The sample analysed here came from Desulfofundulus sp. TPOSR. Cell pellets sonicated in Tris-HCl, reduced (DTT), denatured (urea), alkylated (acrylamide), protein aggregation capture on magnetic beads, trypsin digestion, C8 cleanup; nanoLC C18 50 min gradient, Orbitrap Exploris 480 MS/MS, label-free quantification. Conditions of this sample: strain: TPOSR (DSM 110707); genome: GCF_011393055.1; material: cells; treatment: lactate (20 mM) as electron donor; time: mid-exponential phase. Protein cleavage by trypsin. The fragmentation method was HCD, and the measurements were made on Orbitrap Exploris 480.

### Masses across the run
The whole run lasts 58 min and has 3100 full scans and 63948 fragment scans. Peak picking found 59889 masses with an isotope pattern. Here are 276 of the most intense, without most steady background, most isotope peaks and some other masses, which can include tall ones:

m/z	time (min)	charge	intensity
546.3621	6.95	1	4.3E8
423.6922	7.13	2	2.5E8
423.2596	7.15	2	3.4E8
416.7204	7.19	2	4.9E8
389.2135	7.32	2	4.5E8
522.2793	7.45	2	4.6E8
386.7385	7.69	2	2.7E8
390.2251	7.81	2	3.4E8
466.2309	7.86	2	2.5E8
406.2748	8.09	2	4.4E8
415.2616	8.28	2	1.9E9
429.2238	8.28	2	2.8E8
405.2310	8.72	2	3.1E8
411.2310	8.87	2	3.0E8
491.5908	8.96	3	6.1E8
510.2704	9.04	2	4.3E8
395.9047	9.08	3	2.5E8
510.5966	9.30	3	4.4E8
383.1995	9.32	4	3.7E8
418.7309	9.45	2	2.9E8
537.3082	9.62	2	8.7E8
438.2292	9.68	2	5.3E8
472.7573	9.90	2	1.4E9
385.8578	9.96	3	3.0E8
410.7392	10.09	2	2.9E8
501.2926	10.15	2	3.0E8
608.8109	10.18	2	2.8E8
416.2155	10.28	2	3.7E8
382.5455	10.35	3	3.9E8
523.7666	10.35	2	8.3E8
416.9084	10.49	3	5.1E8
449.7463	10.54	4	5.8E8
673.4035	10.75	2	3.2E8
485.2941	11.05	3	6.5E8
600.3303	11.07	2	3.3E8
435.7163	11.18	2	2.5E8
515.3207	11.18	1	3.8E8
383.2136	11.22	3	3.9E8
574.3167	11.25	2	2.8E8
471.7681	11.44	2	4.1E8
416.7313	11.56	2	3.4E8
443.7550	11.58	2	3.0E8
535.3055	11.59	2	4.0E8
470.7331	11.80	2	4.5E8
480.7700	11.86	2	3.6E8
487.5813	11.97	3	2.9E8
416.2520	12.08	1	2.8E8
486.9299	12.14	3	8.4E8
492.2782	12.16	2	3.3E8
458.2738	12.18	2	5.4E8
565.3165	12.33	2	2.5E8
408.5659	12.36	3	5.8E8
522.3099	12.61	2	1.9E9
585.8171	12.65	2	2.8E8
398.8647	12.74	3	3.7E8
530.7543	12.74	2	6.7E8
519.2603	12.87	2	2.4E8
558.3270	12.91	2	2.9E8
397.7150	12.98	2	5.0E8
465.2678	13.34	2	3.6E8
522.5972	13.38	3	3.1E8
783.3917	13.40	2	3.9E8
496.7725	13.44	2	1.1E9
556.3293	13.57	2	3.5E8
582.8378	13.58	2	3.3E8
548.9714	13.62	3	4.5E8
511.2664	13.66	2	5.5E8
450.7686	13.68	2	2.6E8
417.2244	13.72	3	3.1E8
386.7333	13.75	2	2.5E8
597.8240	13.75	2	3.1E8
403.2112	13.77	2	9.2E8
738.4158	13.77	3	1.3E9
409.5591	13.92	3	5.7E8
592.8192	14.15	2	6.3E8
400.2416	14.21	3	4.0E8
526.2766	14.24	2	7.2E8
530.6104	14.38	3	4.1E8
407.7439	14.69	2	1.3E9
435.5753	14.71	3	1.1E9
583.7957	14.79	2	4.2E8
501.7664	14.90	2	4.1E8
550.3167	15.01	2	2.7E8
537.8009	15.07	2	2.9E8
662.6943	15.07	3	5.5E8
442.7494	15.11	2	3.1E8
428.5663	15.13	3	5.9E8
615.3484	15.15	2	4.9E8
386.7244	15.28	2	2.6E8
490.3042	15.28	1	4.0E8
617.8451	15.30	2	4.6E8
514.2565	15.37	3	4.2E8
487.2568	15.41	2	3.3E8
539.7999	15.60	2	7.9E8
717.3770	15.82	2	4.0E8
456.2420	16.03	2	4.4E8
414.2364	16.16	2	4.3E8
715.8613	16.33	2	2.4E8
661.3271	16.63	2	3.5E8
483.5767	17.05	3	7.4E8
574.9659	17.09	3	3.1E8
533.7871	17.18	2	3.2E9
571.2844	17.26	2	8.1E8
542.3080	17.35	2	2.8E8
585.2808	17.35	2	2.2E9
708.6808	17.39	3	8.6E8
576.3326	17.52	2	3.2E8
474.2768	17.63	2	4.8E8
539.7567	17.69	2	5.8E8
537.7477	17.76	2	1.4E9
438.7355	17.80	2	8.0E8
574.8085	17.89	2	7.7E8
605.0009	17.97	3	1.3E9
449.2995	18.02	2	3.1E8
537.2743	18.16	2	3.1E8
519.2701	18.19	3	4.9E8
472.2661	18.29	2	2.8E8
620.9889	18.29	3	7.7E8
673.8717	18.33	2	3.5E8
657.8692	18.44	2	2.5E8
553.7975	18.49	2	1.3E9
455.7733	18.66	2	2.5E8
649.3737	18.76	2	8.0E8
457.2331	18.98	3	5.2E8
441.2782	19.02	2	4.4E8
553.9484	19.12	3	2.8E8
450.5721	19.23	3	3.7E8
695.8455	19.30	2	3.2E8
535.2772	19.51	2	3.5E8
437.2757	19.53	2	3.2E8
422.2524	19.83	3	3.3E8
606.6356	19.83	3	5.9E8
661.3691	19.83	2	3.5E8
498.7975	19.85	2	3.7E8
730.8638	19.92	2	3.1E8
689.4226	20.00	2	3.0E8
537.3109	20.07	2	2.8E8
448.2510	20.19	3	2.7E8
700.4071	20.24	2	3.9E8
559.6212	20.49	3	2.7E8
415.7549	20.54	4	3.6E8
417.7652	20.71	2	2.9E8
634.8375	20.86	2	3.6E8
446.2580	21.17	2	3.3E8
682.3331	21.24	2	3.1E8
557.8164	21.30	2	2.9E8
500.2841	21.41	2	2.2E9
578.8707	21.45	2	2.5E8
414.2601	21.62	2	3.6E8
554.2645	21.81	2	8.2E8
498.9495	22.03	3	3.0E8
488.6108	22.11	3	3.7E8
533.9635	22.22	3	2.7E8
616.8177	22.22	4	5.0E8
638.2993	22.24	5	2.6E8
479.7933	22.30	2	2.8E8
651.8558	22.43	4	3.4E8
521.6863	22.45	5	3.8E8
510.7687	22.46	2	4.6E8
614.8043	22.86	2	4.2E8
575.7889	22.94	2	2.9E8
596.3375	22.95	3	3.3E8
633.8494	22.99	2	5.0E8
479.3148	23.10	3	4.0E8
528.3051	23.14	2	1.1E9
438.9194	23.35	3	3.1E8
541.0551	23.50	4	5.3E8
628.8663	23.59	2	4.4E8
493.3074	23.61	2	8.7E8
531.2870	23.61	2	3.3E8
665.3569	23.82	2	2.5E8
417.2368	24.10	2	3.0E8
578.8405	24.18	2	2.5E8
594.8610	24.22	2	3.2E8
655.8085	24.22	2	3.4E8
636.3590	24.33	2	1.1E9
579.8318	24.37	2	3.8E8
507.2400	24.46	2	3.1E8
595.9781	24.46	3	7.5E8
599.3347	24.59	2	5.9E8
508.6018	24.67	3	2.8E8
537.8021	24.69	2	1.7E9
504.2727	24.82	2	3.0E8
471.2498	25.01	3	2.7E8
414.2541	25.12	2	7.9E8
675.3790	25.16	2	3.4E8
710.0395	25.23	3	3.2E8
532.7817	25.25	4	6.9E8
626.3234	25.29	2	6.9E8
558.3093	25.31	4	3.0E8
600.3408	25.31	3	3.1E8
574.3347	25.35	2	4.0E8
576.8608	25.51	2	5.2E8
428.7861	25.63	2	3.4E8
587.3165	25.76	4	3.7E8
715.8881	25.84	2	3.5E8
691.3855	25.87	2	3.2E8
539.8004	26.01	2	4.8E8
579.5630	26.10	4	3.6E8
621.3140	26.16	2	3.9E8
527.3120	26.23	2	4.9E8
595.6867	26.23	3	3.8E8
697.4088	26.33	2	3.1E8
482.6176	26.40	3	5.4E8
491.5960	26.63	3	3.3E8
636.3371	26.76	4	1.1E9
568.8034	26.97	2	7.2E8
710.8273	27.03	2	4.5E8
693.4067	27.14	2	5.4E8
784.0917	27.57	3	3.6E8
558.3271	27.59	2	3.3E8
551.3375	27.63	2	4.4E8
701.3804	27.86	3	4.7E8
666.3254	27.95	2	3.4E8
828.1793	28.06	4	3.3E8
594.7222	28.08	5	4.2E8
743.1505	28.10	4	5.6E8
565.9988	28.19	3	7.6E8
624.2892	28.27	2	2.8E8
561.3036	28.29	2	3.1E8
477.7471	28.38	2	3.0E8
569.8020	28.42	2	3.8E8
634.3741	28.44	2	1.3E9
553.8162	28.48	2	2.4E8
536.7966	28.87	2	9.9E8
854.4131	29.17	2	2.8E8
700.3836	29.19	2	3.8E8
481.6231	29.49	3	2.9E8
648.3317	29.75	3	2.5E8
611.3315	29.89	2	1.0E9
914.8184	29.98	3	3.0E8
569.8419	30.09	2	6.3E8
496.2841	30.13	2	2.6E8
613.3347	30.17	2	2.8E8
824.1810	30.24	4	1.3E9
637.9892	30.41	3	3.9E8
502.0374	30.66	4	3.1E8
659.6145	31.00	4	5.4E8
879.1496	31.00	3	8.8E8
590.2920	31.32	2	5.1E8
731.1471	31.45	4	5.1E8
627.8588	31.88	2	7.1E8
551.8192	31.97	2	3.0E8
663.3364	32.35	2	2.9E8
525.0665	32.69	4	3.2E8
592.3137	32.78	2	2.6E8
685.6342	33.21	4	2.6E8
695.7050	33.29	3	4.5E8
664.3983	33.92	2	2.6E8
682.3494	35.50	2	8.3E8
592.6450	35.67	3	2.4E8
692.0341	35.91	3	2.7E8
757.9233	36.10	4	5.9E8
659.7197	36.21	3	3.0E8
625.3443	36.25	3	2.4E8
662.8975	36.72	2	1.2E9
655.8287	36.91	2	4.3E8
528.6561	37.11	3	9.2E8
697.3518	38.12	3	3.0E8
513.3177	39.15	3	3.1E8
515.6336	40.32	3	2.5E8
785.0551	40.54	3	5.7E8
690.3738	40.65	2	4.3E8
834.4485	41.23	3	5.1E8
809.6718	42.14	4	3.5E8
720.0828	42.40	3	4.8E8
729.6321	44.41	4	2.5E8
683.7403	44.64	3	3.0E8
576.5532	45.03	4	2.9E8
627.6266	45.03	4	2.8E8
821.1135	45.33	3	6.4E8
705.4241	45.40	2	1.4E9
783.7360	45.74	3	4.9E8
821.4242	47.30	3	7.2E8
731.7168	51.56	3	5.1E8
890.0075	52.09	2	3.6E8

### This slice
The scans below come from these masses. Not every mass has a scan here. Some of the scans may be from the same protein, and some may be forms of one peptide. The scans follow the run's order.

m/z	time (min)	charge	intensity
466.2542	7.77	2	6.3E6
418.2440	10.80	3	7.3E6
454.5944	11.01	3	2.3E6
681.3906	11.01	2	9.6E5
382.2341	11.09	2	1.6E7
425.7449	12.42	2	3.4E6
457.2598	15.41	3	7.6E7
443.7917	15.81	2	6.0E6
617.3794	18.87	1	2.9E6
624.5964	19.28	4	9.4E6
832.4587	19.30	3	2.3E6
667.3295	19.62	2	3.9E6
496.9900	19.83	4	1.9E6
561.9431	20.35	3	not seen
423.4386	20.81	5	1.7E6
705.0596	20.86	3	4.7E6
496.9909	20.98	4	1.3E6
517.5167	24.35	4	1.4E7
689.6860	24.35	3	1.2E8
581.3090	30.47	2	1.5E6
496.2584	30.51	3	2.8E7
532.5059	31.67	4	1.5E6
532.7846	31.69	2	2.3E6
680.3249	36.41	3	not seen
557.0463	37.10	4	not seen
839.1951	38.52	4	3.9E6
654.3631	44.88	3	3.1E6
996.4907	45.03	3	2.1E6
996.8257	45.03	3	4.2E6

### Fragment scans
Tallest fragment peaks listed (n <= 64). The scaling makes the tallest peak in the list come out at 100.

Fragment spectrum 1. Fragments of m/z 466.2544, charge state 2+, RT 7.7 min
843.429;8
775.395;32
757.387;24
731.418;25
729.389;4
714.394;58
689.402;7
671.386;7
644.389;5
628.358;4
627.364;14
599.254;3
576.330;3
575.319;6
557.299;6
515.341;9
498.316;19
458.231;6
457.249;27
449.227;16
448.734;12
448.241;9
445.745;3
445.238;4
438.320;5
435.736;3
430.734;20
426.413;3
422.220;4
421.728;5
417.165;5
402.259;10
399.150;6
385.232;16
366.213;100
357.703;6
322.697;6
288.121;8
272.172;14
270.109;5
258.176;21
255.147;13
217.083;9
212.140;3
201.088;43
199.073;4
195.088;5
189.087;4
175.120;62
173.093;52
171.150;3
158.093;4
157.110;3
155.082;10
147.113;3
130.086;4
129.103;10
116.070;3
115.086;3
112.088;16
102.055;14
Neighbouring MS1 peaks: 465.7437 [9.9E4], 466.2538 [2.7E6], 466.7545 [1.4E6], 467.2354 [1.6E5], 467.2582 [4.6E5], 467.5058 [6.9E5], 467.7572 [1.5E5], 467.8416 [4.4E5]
Suggested sequence: AESELARR, very likely
Peaks accounted for:
y1 175.120
y3 402.259
y4 515.341
y4²⁺ 258.176
y5 644.389
y5²⁺ 322.697
y6 731.418
y6²⁺ 366.213
y7²⁺ 430.734
b2 201.088
b3 288.121
b4 417.165
b7 757.387
y1-H2O 157.110
y1-NH3 158.093
y3-NH3 385.232
y4-NH3 498.316
y5-NH3 627.364
y6-NH3 714.394
y6-NH3²⁺ 357.703
y7-NH3 843.429
y7-H2O²⁺ 421.728
y7-NH3²⁺ 422.220
b3-H2O 270.109
b4-H2O 399.150
a2 173.093
a7 729.389
p-H2O²⁺ 457.249
internal ES-CO 189.087
internal ES-H2O 199.073
internal ES 217.083
E immonium 102.055
R-NH3 immonium 112.088

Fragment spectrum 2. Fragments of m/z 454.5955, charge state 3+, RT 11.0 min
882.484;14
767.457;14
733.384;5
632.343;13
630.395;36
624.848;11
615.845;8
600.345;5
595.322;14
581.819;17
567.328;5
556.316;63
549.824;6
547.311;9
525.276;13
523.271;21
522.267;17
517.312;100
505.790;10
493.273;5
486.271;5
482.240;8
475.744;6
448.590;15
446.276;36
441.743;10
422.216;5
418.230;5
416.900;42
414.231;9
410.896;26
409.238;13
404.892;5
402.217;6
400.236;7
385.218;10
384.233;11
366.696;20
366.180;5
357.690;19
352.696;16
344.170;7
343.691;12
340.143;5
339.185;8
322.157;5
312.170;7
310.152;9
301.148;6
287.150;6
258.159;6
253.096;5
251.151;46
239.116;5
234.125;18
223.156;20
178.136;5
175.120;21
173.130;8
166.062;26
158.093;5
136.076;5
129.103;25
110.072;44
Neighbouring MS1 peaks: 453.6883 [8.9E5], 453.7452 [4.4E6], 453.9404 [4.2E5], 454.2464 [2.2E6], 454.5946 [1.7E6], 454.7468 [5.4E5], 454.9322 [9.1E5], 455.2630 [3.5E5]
Suggested sequence: LHTKDHLASLAR, near certain
Peaks accounted for:
y1 175.120
y4 446.276
y5 517.312
y6 630.395
y7 767.457
y7²⁺ 384.233
y8 882.484
y8²⁺ 441.743
y9²⁺ 505.790
y10²⁺ 556.316
y11²⁺ 624.848
y11³⁺ 416.900
b2 251.151
b5 595.322
b6²⁺ 366.696
y1-NH3 158.093
y10-H2O²⁺ 547.311
y11-H2O²⁺ 615.845
b6-H2O²⁺ 357.690
b7-H2O²⁺ 414.231
b9-H2O²⁺ 493.273
a2 223.156
a5 567.328
p-H2O³⁺ 448.590
internal HT 239.116
internal DH 253.096
internal DHL 366.180
internal HTKD 482.240
H immonium 110.072

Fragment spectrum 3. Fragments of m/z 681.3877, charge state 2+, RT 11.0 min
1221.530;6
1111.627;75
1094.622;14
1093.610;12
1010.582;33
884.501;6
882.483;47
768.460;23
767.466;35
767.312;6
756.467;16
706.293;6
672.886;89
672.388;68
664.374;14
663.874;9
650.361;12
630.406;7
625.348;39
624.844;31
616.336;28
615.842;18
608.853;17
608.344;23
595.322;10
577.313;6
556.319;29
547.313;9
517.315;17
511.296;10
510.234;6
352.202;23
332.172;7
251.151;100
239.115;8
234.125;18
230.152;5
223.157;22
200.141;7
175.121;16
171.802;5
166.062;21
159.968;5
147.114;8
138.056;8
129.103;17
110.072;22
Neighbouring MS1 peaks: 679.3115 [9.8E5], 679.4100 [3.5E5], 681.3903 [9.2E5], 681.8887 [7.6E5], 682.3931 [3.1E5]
Same neutral mass as scan 2, in a different charge state and at about the same time. Recurring here: that scan's b5, y1, y5, y6, y7, y8, y10²⁺ and y11²⁺.
Suggested sequence: LHTKDHLASLAR, near certain
Peaks accounted for:
y1 175.121
y5 517.315
y6 630.406
y7 767.466
y8 882.483
y9 1010.582
y10 1111.627
y10²⁺ 556.319
y11²⁺ 624.844
b2 251.151
b3 352.202
b5 595.322
y10-H2O 1093.610
y10-NH3 1094.622
y10-H2O²⁺ 547.313
y11-H2O²⁺ 615.842
y11-NH3²⁺ 616.336
b5-H2O 577.313
a2 223.157
p-H2O²⁺ 672.388
p-NH3²⁺ 672.886
internal TK 230.152
internal HT 239.115
H immonium 110.072
y11²⁺ iso1 625.348

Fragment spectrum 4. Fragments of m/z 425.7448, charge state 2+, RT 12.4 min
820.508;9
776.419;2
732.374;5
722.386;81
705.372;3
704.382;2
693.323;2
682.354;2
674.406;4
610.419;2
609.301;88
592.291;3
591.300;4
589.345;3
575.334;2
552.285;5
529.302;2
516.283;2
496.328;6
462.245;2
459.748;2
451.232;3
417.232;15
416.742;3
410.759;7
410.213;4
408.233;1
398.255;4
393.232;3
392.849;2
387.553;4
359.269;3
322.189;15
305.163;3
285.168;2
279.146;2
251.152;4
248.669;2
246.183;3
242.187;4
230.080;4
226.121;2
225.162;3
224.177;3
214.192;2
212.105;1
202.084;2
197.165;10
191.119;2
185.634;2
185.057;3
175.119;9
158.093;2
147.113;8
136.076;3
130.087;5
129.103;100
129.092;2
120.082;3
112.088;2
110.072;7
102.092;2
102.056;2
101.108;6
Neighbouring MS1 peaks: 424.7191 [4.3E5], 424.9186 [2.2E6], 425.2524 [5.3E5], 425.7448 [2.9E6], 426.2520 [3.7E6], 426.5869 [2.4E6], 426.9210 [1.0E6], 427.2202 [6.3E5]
Suggested sequence: KLGTEFR, near certain
Peaks accounted for:
y1 175.119
y2 322.189
y3 451.232
y4 552.285
y5 609.301
y6 722.386
b2 242.187
b5 529.302
y1-NH3 158.093
y2-NH3 305.163
y6-H2O 704.382
b2-H2O 224.177
b2-NH3 225.162
a1 101.108
a2 214.192
p-H2O²⁺ 416.742
p-NH3²⁺ 417.232
E immonium 102.056
R-NH3 immonium 112.088
F immonium 120.082

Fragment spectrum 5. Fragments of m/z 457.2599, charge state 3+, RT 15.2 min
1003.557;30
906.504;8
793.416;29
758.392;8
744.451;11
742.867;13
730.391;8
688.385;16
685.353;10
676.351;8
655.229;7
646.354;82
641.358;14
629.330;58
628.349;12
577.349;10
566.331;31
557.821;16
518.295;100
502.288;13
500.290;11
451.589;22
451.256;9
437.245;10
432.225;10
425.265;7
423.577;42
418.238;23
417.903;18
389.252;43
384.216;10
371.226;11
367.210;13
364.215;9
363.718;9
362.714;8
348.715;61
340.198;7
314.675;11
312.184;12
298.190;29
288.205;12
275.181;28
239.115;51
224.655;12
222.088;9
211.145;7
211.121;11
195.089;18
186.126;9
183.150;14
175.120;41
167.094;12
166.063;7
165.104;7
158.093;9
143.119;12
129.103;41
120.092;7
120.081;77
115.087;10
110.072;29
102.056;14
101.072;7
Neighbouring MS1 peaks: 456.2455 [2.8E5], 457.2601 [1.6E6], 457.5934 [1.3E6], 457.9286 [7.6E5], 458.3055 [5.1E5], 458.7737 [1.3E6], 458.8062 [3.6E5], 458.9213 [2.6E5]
Suggested sequence: THKPLFQE[Methyl]TVR, toss-up
Peaks accounted for:
y1 175.120
y4 518.295
y5 646.354
y6 793.416
y7 906.504
y8 1003.557
y8²⁺ 502.288
y9²⁺ 566.331
y10³⁺ 423.577
b2 239.115
b3 367.210
b5 577.349
b6²⁺ 362.714
y1-NH3 158.093
y4-H2O 500.290
y5-H2O 628.349
y5-NH3 629.330
y5-H2O²⁺ 314.675
y9-NH3²⁺ 557.821
a2 211.121
p-H2O³⁺ 451.256
p-NH3³⁺ 451.589
internal PL-CO 183.150
internal PL 211.145
Q immonium 101.072
H immonium 110.072
F immonium 120.081

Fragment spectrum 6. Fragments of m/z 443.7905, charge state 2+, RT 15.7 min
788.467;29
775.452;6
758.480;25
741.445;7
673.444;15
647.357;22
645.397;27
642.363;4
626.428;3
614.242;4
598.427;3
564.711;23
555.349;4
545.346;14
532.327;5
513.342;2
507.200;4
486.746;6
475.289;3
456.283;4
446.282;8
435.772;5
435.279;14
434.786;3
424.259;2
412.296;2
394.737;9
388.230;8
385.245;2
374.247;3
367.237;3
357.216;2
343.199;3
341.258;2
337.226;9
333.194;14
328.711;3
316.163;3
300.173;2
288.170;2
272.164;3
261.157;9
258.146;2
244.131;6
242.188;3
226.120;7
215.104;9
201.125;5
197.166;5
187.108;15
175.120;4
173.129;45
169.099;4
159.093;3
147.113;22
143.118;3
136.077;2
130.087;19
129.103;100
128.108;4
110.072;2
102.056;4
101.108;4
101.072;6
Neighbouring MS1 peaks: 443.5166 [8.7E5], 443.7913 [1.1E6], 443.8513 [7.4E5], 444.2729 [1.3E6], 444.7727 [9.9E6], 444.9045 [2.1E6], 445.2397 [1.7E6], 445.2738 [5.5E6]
Suggested sequence: KLGLTLNK, near certain
Peaks accounted for:
y1 147.113
y2 261.157
y4 475.289
y6 645.397
y7 758.480
b2 242.188
b4 412.296
b5 513.342
b6 626.428
y1-H2O 129.103
y1-NH3 130.087
y2-NH3 244.131
y3-NH3 357.216
a1 101.108
p-H2O²⁺ 434.786
p-NH3²⁺ 435.279
internal GLT 272.164
internal LGLT 385.245

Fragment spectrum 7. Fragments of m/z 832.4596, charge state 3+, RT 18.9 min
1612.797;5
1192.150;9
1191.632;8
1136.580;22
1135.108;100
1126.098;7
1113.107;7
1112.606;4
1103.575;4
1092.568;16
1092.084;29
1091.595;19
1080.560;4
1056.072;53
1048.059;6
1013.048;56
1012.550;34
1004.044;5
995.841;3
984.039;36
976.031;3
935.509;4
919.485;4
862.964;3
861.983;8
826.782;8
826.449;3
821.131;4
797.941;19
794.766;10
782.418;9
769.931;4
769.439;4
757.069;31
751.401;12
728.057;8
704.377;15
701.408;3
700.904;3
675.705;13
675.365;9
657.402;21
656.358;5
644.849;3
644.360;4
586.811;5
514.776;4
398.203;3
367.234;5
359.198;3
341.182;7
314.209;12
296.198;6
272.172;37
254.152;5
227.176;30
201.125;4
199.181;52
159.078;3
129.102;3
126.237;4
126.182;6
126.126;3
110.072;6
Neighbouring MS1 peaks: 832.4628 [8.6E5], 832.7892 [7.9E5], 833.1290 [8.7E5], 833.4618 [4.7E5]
Suggested sequence: ILSASGPFQGHLVRPYDKKEPR, near certain
Peaks accounted for:
y2 272.172
y5 657.402
y7 935.509
y10²⁺ 644.360
y11²⁺ 700.904
y12²⁺ 769.439
y13²⁺ 797.941
y14²⁺ 861.983
y17²⁺ 1012.550
y18²⁺ 1056.072
y19²⁺ 1091.595
y19³⁺ 728.057
y20²⁺ 1135.108
y20³⁺ 757.069
y21²⁺ 1191.632
y21³⁺ 794.766
b2 227.176
b3 314.209
b18²⁺ 984.039
b19²⁺ 1048.059
b20²⁺ 1112.606
y17-NH3²⁺ 1004.044
y20-H2O²⁺ 1126.098
b3-H2O 296.198
b4-H2O 367.234
b20-H2O²⁺ 1103.575
a2 199.181
p-H2O³⁺ 826.449
p-NH3³⁺ 826.782
internal SA 159.078
internal LS 201.125
H immonium 110.072
y11²⁺ iso1 701.408
y17²⁺ iso1 1013.048
b20²⁺ iso1 1113.107

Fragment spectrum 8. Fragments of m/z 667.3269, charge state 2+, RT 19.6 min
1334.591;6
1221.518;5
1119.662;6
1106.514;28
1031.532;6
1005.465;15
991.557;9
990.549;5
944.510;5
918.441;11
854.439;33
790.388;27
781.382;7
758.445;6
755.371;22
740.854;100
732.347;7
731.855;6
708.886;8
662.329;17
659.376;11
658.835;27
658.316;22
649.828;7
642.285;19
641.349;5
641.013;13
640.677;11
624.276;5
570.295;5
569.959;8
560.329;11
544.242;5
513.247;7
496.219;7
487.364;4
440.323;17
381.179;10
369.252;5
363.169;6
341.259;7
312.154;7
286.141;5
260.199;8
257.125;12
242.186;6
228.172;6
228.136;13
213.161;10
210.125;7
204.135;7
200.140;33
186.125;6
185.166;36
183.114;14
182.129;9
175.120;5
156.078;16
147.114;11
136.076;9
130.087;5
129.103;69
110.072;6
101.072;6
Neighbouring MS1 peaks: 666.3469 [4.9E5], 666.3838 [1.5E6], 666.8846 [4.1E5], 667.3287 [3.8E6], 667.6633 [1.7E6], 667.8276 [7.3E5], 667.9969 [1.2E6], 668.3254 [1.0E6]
Suggested sequence: QVTSYLEQQTH, near certain
Peaks accounted for:
y1 156.078
y2 257.125
y4 513.247
y5 642.285
y6 755.371
y7 918.441
y8 1005.465
y9 1106.514
b2 228.136
y4-NH3 496.219
y5-H2O 624.276
b2-H2O 210.125
b3-NH3 312.154
a1 101.072
a2 200.140
p-H2O²⁺ 658.316
H immonium 110.072
Y immonium 136.076

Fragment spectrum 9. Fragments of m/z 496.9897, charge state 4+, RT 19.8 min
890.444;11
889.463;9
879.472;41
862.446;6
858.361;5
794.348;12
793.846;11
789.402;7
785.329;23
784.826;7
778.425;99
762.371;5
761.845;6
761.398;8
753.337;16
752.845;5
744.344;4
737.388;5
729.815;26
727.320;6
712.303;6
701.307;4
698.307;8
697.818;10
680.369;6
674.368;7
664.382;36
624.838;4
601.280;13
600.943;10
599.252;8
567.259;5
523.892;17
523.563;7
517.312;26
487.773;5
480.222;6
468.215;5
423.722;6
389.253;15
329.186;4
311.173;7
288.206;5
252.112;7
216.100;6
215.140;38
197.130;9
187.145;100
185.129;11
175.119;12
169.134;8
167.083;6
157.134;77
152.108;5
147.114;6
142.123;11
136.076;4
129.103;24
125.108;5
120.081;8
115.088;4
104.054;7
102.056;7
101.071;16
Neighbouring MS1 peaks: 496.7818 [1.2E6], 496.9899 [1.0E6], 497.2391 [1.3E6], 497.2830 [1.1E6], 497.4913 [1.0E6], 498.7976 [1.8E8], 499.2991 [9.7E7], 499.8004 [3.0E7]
Suggested sequence: AITLQGYKDHMQMSM[Oxidation]SK, very likely
Peaks accounted for:
y1 147.114
y4 468.215
y5 599.252
y6 727.320
y7 858.361
y11²⁺ 701.307
y12²⁺ 729.815
y13²⁺ 793.846
y14³⁺ 567.259
y15³⁺ 600.943
b2 185.129
y1-H2O 129.103
y12-CH4SO²⁺ 697.818
y13-CH4SO²⁺ 761.845
y13-NH3²⁺ 785.329
a2 157.134
Q immonium 101.071
M immonium 104.054
Y immonium 136.076
y15³⁺ iso1 601.280
y13²⁺ iso1 794.348

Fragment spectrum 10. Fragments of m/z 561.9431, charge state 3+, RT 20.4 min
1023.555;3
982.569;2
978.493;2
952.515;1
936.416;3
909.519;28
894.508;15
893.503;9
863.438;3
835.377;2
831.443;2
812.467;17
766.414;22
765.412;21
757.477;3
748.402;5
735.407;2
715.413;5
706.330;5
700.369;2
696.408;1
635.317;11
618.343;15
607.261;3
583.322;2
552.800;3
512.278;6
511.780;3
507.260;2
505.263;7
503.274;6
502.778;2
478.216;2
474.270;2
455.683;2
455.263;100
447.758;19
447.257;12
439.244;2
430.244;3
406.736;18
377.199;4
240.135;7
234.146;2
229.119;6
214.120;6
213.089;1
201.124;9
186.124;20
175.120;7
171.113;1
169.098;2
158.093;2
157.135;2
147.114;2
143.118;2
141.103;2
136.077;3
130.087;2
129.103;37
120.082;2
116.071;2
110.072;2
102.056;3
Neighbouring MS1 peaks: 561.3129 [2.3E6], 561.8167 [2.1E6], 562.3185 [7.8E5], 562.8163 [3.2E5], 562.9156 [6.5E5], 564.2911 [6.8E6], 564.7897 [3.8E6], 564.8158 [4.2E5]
Suggested sequence: SRIYEISEVEDESK, very likely
Peaks accounted for:
y1 147.114
y2 234.146
y4 478.216
y5 607.261
y6 706.330
y7 835.377
b8 978.493
y1-H2O 129.103
y1-NH3 130.087
b7-H2O 831.443
E immonium 102.056
Y immonium 136.077
Looks chimeric with: VEKFLQAMR, charge 2, m/z 561.31; its peaks: y1 175.120, b2 229.119, y3 377.199, y5 618.343, y6 765.412, y7 893.503

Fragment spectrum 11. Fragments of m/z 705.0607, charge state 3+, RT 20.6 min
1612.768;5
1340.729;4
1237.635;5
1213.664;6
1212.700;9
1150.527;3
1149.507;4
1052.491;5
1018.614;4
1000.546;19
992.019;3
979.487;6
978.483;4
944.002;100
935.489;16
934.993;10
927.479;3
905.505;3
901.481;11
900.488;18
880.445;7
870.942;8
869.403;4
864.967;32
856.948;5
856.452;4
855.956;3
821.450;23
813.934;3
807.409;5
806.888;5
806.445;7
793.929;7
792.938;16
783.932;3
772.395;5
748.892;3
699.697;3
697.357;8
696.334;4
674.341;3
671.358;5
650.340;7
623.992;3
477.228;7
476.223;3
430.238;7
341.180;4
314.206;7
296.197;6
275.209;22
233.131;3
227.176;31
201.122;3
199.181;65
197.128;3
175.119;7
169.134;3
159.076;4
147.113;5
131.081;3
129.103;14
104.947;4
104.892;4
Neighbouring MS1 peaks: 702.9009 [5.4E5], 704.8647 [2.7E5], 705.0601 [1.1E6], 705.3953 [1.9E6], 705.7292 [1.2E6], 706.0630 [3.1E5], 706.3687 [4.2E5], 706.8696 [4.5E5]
Against scan 7, the neutral mass is about 382.20 Da lighter. The peaks in common include that scan's b2 and b3. Shifted by that mass, divided by the ion's charge: that scan's y5 to 275.209 (y2 here), y17²⁺ to 821.450 (y14²⁺ here), y18²⁺ to 864.967 (y15²⁺ here), y19²⁺ to 900.488 (y16²⁺ here), y20²⁺ to 944.002 (y17²⁺ here).
Suggested sequence: ILSASGPFQGHLVRPYDKK, near certain
Peaks accounted for:
y1 147.113
y2 275.209
y5 650.340
y6 806.445
y7 905.505
y8 1018.614
y10 1212.700
y11 1340.729
y13²⁺ 792.938
y14²⁺ 821.450
y15²⁺ 864.967
y16²⁺ 900.488
y17²⁺ 944.002
y18²⁺ 1000.546
b2 227.176
b3 314.206
b9 901.481
y1-H2O 129.103
y13-H2O²⁺ 783.932
y15-H2O²⁺ 855.956
y15-NH3²⁺ 856.452
y17-H2O²⁺ 934.993
y17-NH3²⁺ 935.489
y18-NH3²⁺ 992.019
b3-H2O 296.197
a2 199.181
internal SA-CO 131.081
internal SA 159.076
internal LS 201.122
y15-NH3²⁺ iso1 856.948

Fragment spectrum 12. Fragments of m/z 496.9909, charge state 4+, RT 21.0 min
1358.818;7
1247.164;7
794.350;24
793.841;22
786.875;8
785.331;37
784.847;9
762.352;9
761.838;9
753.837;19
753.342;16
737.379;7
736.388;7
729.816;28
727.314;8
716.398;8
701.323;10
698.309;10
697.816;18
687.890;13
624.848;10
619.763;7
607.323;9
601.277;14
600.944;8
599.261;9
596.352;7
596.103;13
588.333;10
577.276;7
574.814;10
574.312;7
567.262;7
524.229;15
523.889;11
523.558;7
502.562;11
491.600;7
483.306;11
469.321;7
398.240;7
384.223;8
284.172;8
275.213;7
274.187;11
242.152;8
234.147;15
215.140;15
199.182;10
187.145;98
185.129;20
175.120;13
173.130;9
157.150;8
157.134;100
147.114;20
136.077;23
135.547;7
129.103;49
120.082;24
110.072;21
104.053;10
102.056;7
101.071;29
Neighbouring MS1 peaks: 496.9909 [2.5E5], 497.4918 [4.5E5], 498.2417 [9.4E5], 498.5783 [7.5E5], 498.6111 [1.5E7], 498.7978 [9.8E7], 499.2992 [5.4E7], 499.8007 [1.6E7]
Suggested sequence: AITLQGYKDHMQM[Oxidation]SMSK, toss-up; alternatively AITLQGYKDHMQMSM[Oxidation]SK, toss-up
Peaks accounted for under the best match:
y1 147.114
y2 234.147
y5 599.261
y6 727.314
y12²⁺ 729.816
y13²⁺ 793.841
y14³⁺ 567.262
y15³⁺ 600.944
b2 185.129
y1-H2O 129.103
y12-CH4SO²⁺ 697.816
y13-H2O²⁺ 784.847
y13-NH3²⁺ 785.331
a2 157.134
Q immonium 101.071
M immonium 104.053
H immonium 110.072
Y immonium 136.077
y15³⁺ iso1 601.277
y13²⁺ iso1 794.350

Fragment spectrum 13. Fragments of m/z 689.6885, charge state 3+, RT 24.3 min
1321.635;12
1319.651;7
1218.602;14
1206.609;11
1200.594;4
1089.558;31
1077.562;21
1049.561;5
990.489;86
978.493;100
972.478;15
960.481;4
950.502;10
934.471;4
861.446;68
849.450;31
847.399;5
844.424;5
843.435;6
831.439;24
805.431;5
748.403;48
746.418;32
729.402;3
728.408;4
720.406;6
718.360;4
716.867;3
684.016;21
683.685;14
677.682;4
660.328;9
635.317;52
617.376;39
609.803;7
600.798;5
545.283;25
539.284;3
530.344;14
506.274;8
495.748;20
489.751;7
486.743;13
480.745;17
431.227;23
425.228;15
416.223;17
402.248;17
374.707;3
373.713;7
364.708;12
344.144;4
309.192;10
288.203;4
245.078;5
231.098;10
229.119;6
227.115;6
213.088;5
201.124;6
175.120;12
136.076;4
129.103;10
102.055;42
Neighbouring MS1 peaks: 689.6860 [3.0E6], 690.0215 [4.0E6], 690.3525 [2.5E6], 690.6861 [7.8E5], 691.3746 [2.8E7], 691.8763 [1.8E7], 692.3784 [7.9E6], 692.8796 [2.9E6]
Compared with scan 10, this peptide measures about 383.24 Da heavier. Recurring here: that scan's b8. Shifted by that mass: that scan's y1 to 530.344 (y4 here), y2 to 617.376 (y5 here), y4 to 861.446 (y7 here), y5 to 990.489 (y8 here), y6 to 1089.558 (y9 here).
Suggested sequence: SRIYEISEVEDESKNLR, near certain
Peaks accounted for:
y1 175.120
y2 288.203
y3 402.248
y4 530.344
y5 617.376
y5²⁺ 309.192
y6 746.418
y6²⁺ 373.713
y7 861.446
y7²⁺ 431.227
y8 990.489
y8²⁺ 495.748
y9 1089.558
y9²⁺ 545.283
y10 1218.602
y10²⁺ 609.803
b7 849.450
b7²⁺ 425.228
b8 978.493
b8²⁺ 489.751
b9 1077.562
b9²⁺ 539.284
b10 1206.609
b11 1321.635
y6-H2O 728.408
y6-H2O²⁺ 364.708
y7-H2O 843.435
y7-NH3 844.424
y8-H2O 972.478
y8-H2O²⁺ 486.743
y10-H2O 1200.594
y10-H2O²⁺ 600.798
y14-NH3²⁺ 847.399
b2-NH3 227.115
b7-H2O 831.439
b7-H2O²⁺ 416.223
b8-H2O 960.481
b8-H2O²⁺ 480.745
a8 950.502
a9 1049.561
p-H2O³⁺ 683.685
p-NH3³⁺ 684.016
internal IS 201.124
internal EV 229.119
internal ED 245.078
internal VED 344.144
E immonium 102.055
Y immonium 136.076

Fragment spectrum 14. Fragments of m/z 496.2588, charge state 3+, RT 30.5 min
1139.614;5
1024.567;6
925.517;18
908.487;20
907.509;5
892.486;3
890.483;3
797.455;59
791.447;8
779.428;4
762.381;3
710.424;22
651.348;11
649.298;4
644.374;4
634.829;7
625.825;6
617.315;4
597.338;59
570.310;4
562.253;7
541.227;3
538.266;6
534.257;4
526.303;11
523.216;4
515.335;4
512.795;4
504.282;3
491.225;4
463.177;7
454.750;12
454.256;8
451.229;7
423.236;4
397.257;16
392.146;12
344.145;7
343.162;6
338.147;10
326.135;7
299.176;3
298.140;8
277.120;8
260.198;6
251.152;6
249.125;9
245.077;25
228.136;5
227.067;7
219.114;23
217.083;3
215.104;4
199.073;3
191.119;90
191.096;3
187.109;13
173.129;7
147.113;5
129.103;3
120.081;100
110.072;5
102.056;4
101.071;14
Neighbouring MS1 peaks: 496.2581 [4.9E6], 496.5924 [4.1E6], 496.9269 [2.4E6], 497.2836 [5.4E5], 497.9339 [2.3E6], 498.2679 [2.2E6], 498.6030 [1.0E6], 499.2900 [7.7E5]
Suggested sequence: AFEDVQSIAEHLK, near certain
Peaks accounted for:
y1 147.113
y2 260.198
y3 397.257
y4 526.303
y5 597.338
y5²⁺ 299.176
y6 710.424
y7 797.455
y8 925.517
y9²⁺ 512.795
y10 1139.614
y10²⁺ 570.310
y11²⁺ 634.829
b2 219.114
b5 562.253
y1-H2O 129.103
y8-H2O 907.509
y8-NH3 908.487
y8-H2O²⁺ 454.256
y8-NH3²⁺ 454.750
y9-NH3²⁺ 504.282
y11-H2O²⁺ 625.825
a2 191.119
a5 534.257
internal DV-CO 187.109
internal DV 215.104
internal ED-CO 217.083
internal ED-H2O 227.067
internal VQ 228.136
internal ED 245.077
internal FE-CO 249.125
internal HL 251.152
internal FE 277.120
internal EDV-H2O 326.135
internal AEH 338.147
internal DVQ 343.162
internal EDV 344.145
internal FED 392.146
internal IAEH 451.229
Q immonium 101.071
E immonium 102.056
H immonium 110.072
F immonium 120.081

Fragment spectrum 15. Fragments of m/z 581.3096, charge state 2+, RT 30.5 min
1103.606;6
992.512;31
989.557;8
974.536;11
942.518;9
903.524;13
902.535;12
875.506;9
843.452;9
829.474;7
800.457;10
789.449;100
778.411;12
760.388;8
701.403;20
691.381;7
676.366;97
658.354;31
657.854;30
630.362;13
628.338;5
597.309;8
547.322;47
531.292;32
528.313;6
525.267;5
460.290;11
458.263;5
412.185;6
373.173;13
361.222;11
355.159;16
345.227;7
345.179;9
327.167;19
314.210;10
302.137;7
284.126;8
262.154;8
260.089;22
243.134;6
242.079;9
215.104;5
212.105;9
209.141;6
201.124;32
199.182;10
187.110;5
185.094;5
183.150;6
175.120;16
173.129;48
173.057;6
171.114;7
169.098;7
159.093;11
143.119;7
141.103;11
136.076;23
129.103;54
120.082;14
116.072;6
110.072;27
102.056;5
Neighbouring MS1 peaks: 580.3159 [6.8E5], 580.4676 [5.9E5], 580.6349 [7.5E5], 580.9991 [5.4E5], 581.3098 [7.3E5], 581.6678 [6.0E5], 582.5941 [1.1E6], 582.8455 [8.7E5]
Suggested sequence: GDSLLESVVSR, near certain
Peaks accounted for:
y1 175.120
y2 262.154
y3 361.222
y4 460.290
y5 547.322
y6 676.366
y7 789.449
y8 902.535
b2 173.057
b3 260.089
b4 373.173
y6-H2O 658.354
b3-H2O 242.079
b4-H2O 355.159
a4 345.179
internal SLL 314.210
E immonium 102.056

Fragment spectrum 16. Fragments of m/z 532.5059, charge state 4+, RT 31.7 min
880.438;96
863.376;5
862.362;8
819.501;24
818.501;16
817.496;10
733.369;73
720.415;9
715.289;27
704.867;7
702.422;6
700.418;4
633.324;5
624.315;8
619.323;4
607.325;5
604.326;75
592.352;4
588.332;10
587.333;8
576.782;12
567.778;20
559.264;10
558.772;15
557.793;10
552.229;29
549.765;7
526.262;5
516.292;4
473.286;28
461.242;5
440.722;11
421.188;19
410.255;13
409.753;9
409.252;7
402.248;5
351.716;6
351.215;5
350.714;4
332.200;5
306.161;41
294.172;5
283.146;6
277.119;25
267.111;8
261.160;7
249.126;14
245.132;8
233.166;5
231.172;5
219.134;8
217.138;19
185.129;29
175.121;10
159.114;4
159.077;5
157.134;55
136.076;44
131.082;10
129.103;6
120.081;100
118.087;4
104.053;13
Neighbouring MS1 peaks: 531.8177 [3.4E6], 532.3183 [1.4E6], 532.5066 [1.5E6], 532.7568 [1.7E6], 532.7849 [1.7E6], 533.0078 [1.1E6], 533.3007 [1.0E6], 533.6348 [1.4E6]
Suggested sequence: EHSKEPLETTIFYMDMR, near certain
Peaks accounted for:
y1 175.121
y2 306.161
y3 421.188
y4 552.229
y5 715.289
y6 862.362
b2 267.111
b9²⁺ 526.262
b10²⁺ 576.782
b11²⁺ 633.324
b10-H2O²⁺ 567.778
b11-H2O²⁺ 624.315
M immonium 104.053
F immonium 120.081
Y immonium 136.076
Looks chimeric with: ALFEMANIR, charge 2, m/z 532.78; its peaks: b2 185.129, b3 332.200, y3 402.248, b4 461.242, y4 473.286, y5 604.326, y6 733.369, y7 880.438

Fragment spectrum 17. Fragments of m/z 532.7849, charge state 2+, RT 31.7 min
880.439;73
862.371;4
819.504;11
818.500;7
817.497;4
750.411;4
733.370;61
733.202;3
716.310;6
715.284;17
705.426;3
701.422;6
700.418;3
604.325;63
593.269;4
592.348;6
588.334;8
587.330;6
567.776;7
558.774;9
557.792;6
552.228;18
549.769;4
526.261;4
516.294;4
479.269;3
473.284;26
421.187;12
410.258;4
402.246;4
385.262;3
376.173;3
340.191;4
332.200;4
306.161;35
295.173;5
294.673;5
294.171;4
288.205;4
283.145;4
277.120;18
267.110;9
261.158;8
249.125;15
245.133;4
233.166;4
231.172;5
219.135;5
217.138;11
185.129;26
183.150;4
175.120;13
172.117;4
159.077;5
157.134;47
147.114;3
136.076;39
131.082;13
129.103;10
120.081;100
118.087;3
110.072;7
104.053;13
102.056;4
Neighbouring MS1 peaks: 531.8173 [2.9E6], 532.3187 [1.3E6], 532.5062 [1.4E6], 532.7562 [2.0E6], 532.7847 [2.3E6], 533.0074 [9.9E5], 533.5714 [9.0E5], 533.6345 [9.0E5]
Suggested sequence: ALFEMANIR, near certain
Peaks accounted for:
y1 175.120
y2 288.205
y3 402.246
y4 473.284
y5 604.325
y6 733.370
y7 880.439
b2 185.129
b3 332.200
a2 157.134
internal FE-CO 249.125
internal FE 277.120
E immonium 102.056
M immonium 104.053
F immonium 120.081

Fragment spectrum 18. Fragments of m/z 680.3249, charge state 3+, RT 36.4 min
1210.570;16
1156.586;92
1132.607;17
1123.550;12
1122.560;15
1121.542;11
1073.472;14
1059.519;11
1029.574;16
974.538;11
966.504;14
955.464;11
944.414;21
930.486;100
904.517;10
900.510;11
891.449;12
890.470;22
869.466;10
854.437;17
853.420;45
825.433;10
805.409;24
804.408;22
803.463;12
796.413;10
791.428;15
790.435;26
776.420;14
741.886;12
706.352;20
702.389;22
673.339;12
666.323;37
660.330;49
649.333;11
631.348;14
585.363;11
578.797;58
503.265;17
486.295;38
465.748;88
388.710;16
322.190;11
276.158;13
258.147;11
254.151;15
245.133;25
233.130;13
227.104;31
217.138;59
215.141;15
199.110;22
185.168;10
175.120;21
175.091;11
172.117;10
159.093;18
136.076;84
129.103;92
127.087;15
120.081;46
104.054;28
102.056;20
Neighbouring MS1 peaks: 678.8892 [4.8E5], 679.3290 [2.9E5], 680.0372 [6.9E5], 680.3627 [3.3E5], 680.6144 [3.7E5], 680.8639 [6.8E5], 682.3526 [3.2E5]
Suggested sequence: DIRTYGFLEDYYQEAR, near certain
Peaks accounted for:
y1 175.120
y4 503.265
y5 666.323
y7 944.414
y8 1073.472
b5 649.333
b6 706.352
b7 853.420
b8 966.504
b10 1210.570
a7 825.433
E immonium 102.056
F immonium 120.081
Y immonium 136.076
Looks chimeric with: MLLEKTIAEVGTLYPEPMAEAQKR, charge 4, m/z 680.36; its peaks: b2 245.133, y6 702.389, y8 930.486, b9 1029.574, y10 1156.586

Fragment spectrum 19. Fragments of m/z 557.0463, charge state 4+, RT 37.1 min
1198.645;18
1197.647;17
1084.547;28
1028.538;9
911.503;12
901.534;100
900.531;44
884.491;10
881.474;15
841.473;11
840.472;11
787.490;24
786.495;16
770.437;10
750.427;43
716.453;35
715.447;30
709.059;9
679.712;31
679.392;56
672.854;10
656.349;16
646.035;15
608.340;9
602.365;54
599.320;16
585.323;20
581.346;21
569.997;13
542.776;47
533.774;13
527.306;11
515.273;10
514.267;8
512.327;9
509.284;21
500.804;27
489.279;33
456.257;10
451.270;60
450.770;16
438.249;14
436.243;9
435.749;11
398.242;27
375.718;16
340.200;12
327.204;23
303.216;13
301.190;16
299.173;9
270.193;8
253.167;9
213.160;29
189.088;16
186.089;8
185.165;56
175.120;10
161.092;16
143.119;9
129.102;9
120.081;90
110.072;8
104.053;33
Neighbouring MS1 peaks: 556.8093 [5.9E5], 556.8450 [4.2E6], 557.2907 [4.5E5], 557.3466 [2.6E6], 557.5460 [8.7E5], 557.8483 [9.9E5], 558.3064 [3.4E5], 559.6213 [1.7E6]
Suggested sequence: LRPVDFT[Dehydrated]SEGIFMAGLAHGPK, long shot; alternatively LRPVDFTS[Dehydrated]EGIFMAGLAHGPK, long shot; alternatively LRPVDFTSE[Dehydrated]GIFMAGLAHGPK, long shot
Peaks accounted for under the best match:
y3 301.190
y4 438.249
y5 509.284
y7 679.392
y7²⁺ 340.200
y8 750.427
y8²⁺ 375.718
y9 881.474
y10 1028.538
y12 1198.645
b2 270.193
b5 581.346
b9²⁺ 514.267
b10 1084.547
b10²⁺ 542.776
b11²⁺ 599.320
b12²⁺ 672.854
y1-H2O 129.102
b2-NH3 253.167
b3-H2O²⁺ 175.120
b10-H2O²⁺ 533.774
M immonium 104.053
H immonium 110.072
F immonium 120.081

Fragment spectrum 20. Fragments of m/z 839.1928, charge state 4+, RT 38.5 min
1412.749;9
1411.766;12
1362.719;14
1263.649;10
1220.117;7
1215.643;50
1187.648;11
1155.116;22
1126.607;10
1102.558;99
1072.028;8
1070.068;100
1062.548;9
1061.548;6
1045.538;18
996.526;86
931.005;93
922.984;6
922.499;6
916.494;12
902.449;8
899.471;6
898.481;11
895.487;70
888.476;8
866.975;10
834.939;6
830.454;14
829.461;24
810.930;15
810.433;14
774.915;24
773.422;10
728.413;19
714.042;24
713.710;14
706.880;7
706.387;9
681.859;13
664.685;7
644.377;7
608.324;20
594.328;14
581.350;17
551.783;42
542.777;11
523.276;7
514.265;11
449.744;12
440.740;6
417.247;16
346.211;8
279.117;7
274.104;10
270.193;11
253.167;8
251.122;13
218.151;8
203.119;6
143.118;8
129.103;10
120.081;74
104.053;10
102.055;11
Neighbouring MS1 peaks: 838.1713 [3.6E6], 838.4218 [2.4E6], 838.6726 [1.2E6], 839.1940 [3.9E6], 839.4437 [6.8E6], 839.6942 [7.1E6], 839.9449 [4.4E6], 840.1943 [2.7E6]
Suggested sequence: LRPVDFTSEGIFMAGLAHGPKNLEENIAQAK, near certain
Peaks accounted for:
y2 218.151
y3 346.211
y4 417.247
y6 644.377
y7 773.422
y13 1411.766
y13²⁺ 706.387
y14²⁺ 774.915
y15²⁺ 810.433
y16²⁺ 866.975
y17²⁺ 895.487
y18²⁺ 931.005
y19²⁺ 996.526
y19³⁺ 664.685
y20²⁺ 1070.068
y20³⁺ 713.710
y21²⁺ 1126.607
y22²⁺ 1155.116
b2 270.193
b5 581.350
b6 728.413
b7 829.461
b8 916.494
b9 1045.538
b9²⁺ 523.276
b10 1102.558
b10²⁺ 551.783
b11 1215.643
b11²⁺ 608.324
b12 1362.719
b12²⁺ 681.859
y1-H2O 129.103
y18-NH3²⁺ 922.499
y20-NH3²⁺ 1061.548
b2-NH3 253.167
b8-H2O 898.481
b8-NH3 899.471
b8-H2O²⁺ 449.744
b9-H2O²⁺ 514.265
b10-H2O²⁺ 542.777
a11 1187.648
p-NH3⁴⁺ 834.939
internal FM-CO 251.122
internal SEG 274.104
internal FM 279.117
E immonium 102.055
M immonium 104.053
F immonium 120.081
y20³⁺ iso1 714.042
y15²⁺ iso1 810.930

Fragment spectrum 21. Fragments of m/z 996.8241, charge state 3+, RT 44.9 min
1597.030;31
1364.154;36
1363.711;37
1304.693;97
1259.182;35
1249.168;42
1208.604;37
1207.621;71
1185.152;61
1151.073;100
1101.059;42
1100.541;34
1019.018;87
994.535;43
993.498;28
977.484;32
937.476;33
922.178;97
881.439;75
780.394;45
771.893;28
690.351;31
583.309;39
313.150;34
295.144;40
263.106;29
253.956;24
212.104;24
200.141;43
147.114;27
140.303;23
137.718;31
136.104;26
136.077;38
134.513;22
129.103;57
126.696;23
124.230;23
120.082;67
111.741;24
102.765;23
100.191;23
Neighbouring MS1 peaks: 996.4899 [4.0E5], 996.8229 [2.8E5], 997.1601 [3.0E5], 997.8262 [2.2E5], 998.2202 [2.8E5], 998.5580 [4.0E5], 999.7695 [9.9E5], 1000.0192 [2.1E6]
Suggested sequence: none found

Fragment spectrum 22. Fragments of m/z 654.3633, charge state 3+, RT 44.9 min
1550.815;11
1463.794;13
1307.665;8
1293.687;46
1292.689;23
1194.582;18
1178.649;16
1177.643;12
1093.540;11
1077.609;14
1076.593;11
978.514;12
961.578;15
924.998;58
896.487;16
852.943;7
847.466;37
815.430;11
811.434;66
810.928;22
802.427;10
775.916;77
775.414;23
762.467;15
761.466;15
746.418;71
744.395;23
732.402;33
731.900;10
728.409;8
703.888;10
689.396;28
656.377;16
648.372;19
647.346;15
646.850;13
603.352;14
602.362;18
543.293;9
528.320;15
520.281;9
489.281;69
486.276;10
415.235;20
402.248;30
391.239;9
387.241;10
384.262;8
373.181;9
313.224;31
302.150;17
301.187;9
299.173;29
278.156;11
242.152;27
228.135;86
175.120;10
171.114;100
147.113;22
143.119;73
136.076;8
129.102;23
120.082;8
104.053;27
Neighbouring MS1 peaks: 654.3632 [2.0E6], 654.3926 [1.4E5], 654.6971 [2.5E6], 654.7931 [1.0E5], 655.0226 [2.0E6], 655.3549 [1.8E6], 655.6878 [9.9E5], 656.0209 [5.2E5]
Suggested sequence: IGGLASGIDTDSIIKELMK, near certain
Peaks accounted for:
y1 147.113
y2 278.156
y3 391.239
y4 520.281
y5 648.372
y6 761.466
y8 961.578
y9 1076.593
y10 1177.643
y11 1292.689
y11²⁺ 646.850
y13²⁺ 731.900
y14²⁺ 775.414
y15²⁺ 810.928
b2 171.114
b3 228.135
y1-H2O 129.102
y15-NH3²⁺ 802.427
a2 143.119
internal GLA 242.152
internal GGLA 299.173
M immonium 104.053
y11²⁺ iso1 647.346
y10 iso1 1178.649

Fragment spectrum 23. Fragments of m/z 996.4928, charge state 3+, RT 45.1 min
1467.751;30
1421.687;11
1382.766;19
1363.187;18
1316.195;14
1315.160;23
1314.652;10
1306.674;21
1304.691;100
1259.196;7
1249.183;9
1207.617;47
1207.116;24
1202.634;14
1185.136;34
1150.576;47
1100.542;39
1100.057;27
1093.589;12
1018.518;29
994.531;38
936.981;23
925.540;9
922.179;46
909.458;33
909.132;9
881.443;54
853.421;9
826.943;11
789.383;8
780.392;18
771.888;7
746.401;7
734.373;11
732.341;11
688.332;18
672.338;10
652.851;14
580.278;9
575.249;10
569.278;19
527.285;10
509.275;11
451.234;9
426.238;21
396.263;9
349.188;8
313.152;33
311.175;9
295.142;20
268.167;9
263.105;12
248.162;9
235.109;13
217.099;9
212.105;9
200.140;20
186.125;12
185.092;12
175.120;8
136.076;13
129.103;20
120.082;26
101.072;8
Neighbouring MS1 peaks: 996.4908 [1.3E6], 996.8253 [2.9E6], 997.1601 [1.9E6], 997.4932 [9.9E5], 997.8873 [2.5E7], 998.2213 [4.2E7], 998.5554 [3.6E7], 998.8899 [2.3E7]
Suggested sequence: FDPSQLTYYGYGKYPNVLTSLEFER, near certain
Peaks accounted for:
y1 175.120
y3 451.234
y4 580.278
y6 780.392
y7 881.443
y8 994.531
y9 1093.589
y11 1304.691
y11²⁺ 652.851
y12 1467.751
y12²⁺ 734.373
y14²⁺ 826.943
y16²⁺ 936.981
y17²⁺ 1018.518
y18²⁺ 1100.057
y19²⁺ 1150.576
y20²⁺ 1207.116
y22²⁺ 1314.652
y23²⁺ 1363.187
y23³⁺ 909.132
b2 263.105
b5 575.249
b6 688.332
b7 789.383
a2 235.109
internal PS 185.092
internal GK 186.125
internal PN 212.105
internal PSQ-H2O 295.142
internal PNV 311.175
internal PSQ 313.152
internal YGK 349.188
internal PSQL 426.238
internal PSQLT 527.285
Q immonium 101.072
F immonium 120.082
Y immonium 136.076
y20²⁺ iso1 1207.617
y22²⁺ iso1 1315.160

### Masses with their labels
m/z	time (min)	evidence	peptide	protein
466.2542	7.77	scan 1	AESELARR	sepF
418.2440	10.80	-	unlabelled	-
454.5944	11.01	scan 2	LHTKDHLASLAR	Glutamate synthase domain-containing protein 1 (A0A1M6JKZ7)
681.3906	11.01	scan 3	LHTKDHLASLAR	Glutamate synthase domain-containing protein 1 (A0A1M6JKZ7)
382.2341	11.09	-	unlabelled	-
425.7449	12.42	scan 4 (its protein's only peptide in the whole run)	KLGTEFR	Radical SAM protein, TatD family-associated (A0A1M6DH59) (rests on one peptide)
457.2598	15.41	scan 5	THKPLFQE[Methyl]TVR (only a guess)	Heterodisulfide reductase subunit A (A0A1M6DM15), if the peptide is right
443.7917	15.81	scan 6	KLGLTLNK	Heterodisulfide reductase subunit A (A0A1M6DM15)
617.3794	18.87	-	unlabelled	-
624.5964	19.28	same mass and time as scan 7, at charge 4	ILSASGPFQGHLVRPYDKKEPR	Heterodisulfide reductase subunit A (A0A1M6DM15)
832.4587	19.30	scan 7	ILSASGPFQGHLVRPYDKKEPR	Heterodisulfide reductase subunit A (A0A1M6DM15)
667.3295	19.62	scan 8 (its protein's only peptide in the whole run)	QVTSYLEQQTH	Uncharacterized conserved protein YutE, UPF0331/DUF86 family (A0A1M6K3J1) (rests on one peptide)
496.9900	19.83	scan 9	AITLQGYKDHMQMSM[Oxidation]SK	Heterodisulfide reductase subunit A (A0A1M6DM15)
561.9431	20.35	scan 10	SRIYEISEVEDESK	Heterodisulfide reductase subunit A (A0A1M6DM15)
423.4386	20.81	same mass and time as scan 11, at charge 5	ILSASGPFQGHLVRPYDKK	Heterodisulfide reductase subunit A (A0A1M6DM15)
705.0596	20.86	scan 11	ILSASGPFQGHLVRPYDKK	Heterodisulfide reductase subunit A (A0A1M6DM15)
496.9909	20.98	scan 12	AITLQGYKDHMQM[Oxidation]SMSK (site uncertain)	Heterodisulfide reductase subunit A (A0A1M6DM15)
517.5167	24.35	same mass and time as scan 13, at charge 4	SRIYEISEVEDESKNLR	Heterodisulfide reductase subunit A (A0A1M6DM15)
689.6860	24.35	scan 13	SRIYEISEVEDESKNLR	Heterodisulfide reductase subunit A (A0A1M6DM15)
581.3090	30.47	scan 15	GDSLLESVVSR	Flagellar hook-associated protein 2 (A0A1M6K1K6)
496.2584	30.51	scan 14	AFEDVQSIAEHLK	sepF
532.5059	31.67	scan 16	EHSKEPLETTIFYMDMR	Heterodisulfide reductase subunit A (A0A1M6DM15)
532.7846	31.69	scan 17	ALFEMANIR	Heterodisulfide reductase subunit A (A0A1M6DM15)
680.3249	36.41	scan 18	DIRTYGFLEDYYQEAR	Heterodisulfide reductase subunit A (A0A1M6DM15)
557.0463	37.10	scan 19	LRPVDFT[Dehydrated]SEGIFMAGLAHGPK (site uncertain)	Heterodisulfide reductase subunit A (A0A1M6DM15)
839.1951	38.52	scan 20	LRPVDFTSEGIFMAGLAHGPKNLEENIAQAK	Heterodisulfide reductase subunit A (A0A1M6DM15)
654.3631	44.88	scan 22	IGGLASGIDTDSIIKELMK	Flagellar hook-associated protein 2 (A0A1M6K1K6)
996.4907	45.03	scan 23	FDPSQLTYYGYGKYPNVLTSLEFER	Heterodisulfide reductase subunit A (A0A1M6DM15)
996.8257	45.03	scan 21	unlabelled	-

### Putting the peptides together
- Scans 1 and 14: 2 peptides of Cell division protein SepF (sepF, A0A1M6CFT1, Desulfofundulus thermosubterraneus). These scans cover residues 61-73 and 85-92 of its 143 residues.
- Scans 6, 7, 9, 10, 11, 12, 13, 16, 17, 18, 19, 20 and 23: 12 peptides of Heterodisulfide reductase subunit A (SAMN02745219_00967, A0A1M6DM15, Desulfofundulus thermosubterraneus). These scans cover residues 186-232, 269-285, 309-325, 361-368, 529-537, 772-787, 867-897 and 969-985 of its 991 residues. Scan 5 may belong here too.
- Scans 15 and 22: 2 peptides of Flagellar hook-associated protein 2 (SAMN02745219_02762, A0A1M6K1K6, Desulfofundulus thermosubterraneus). These scans cover residues 13-31 and 358-368 of its 526 residues.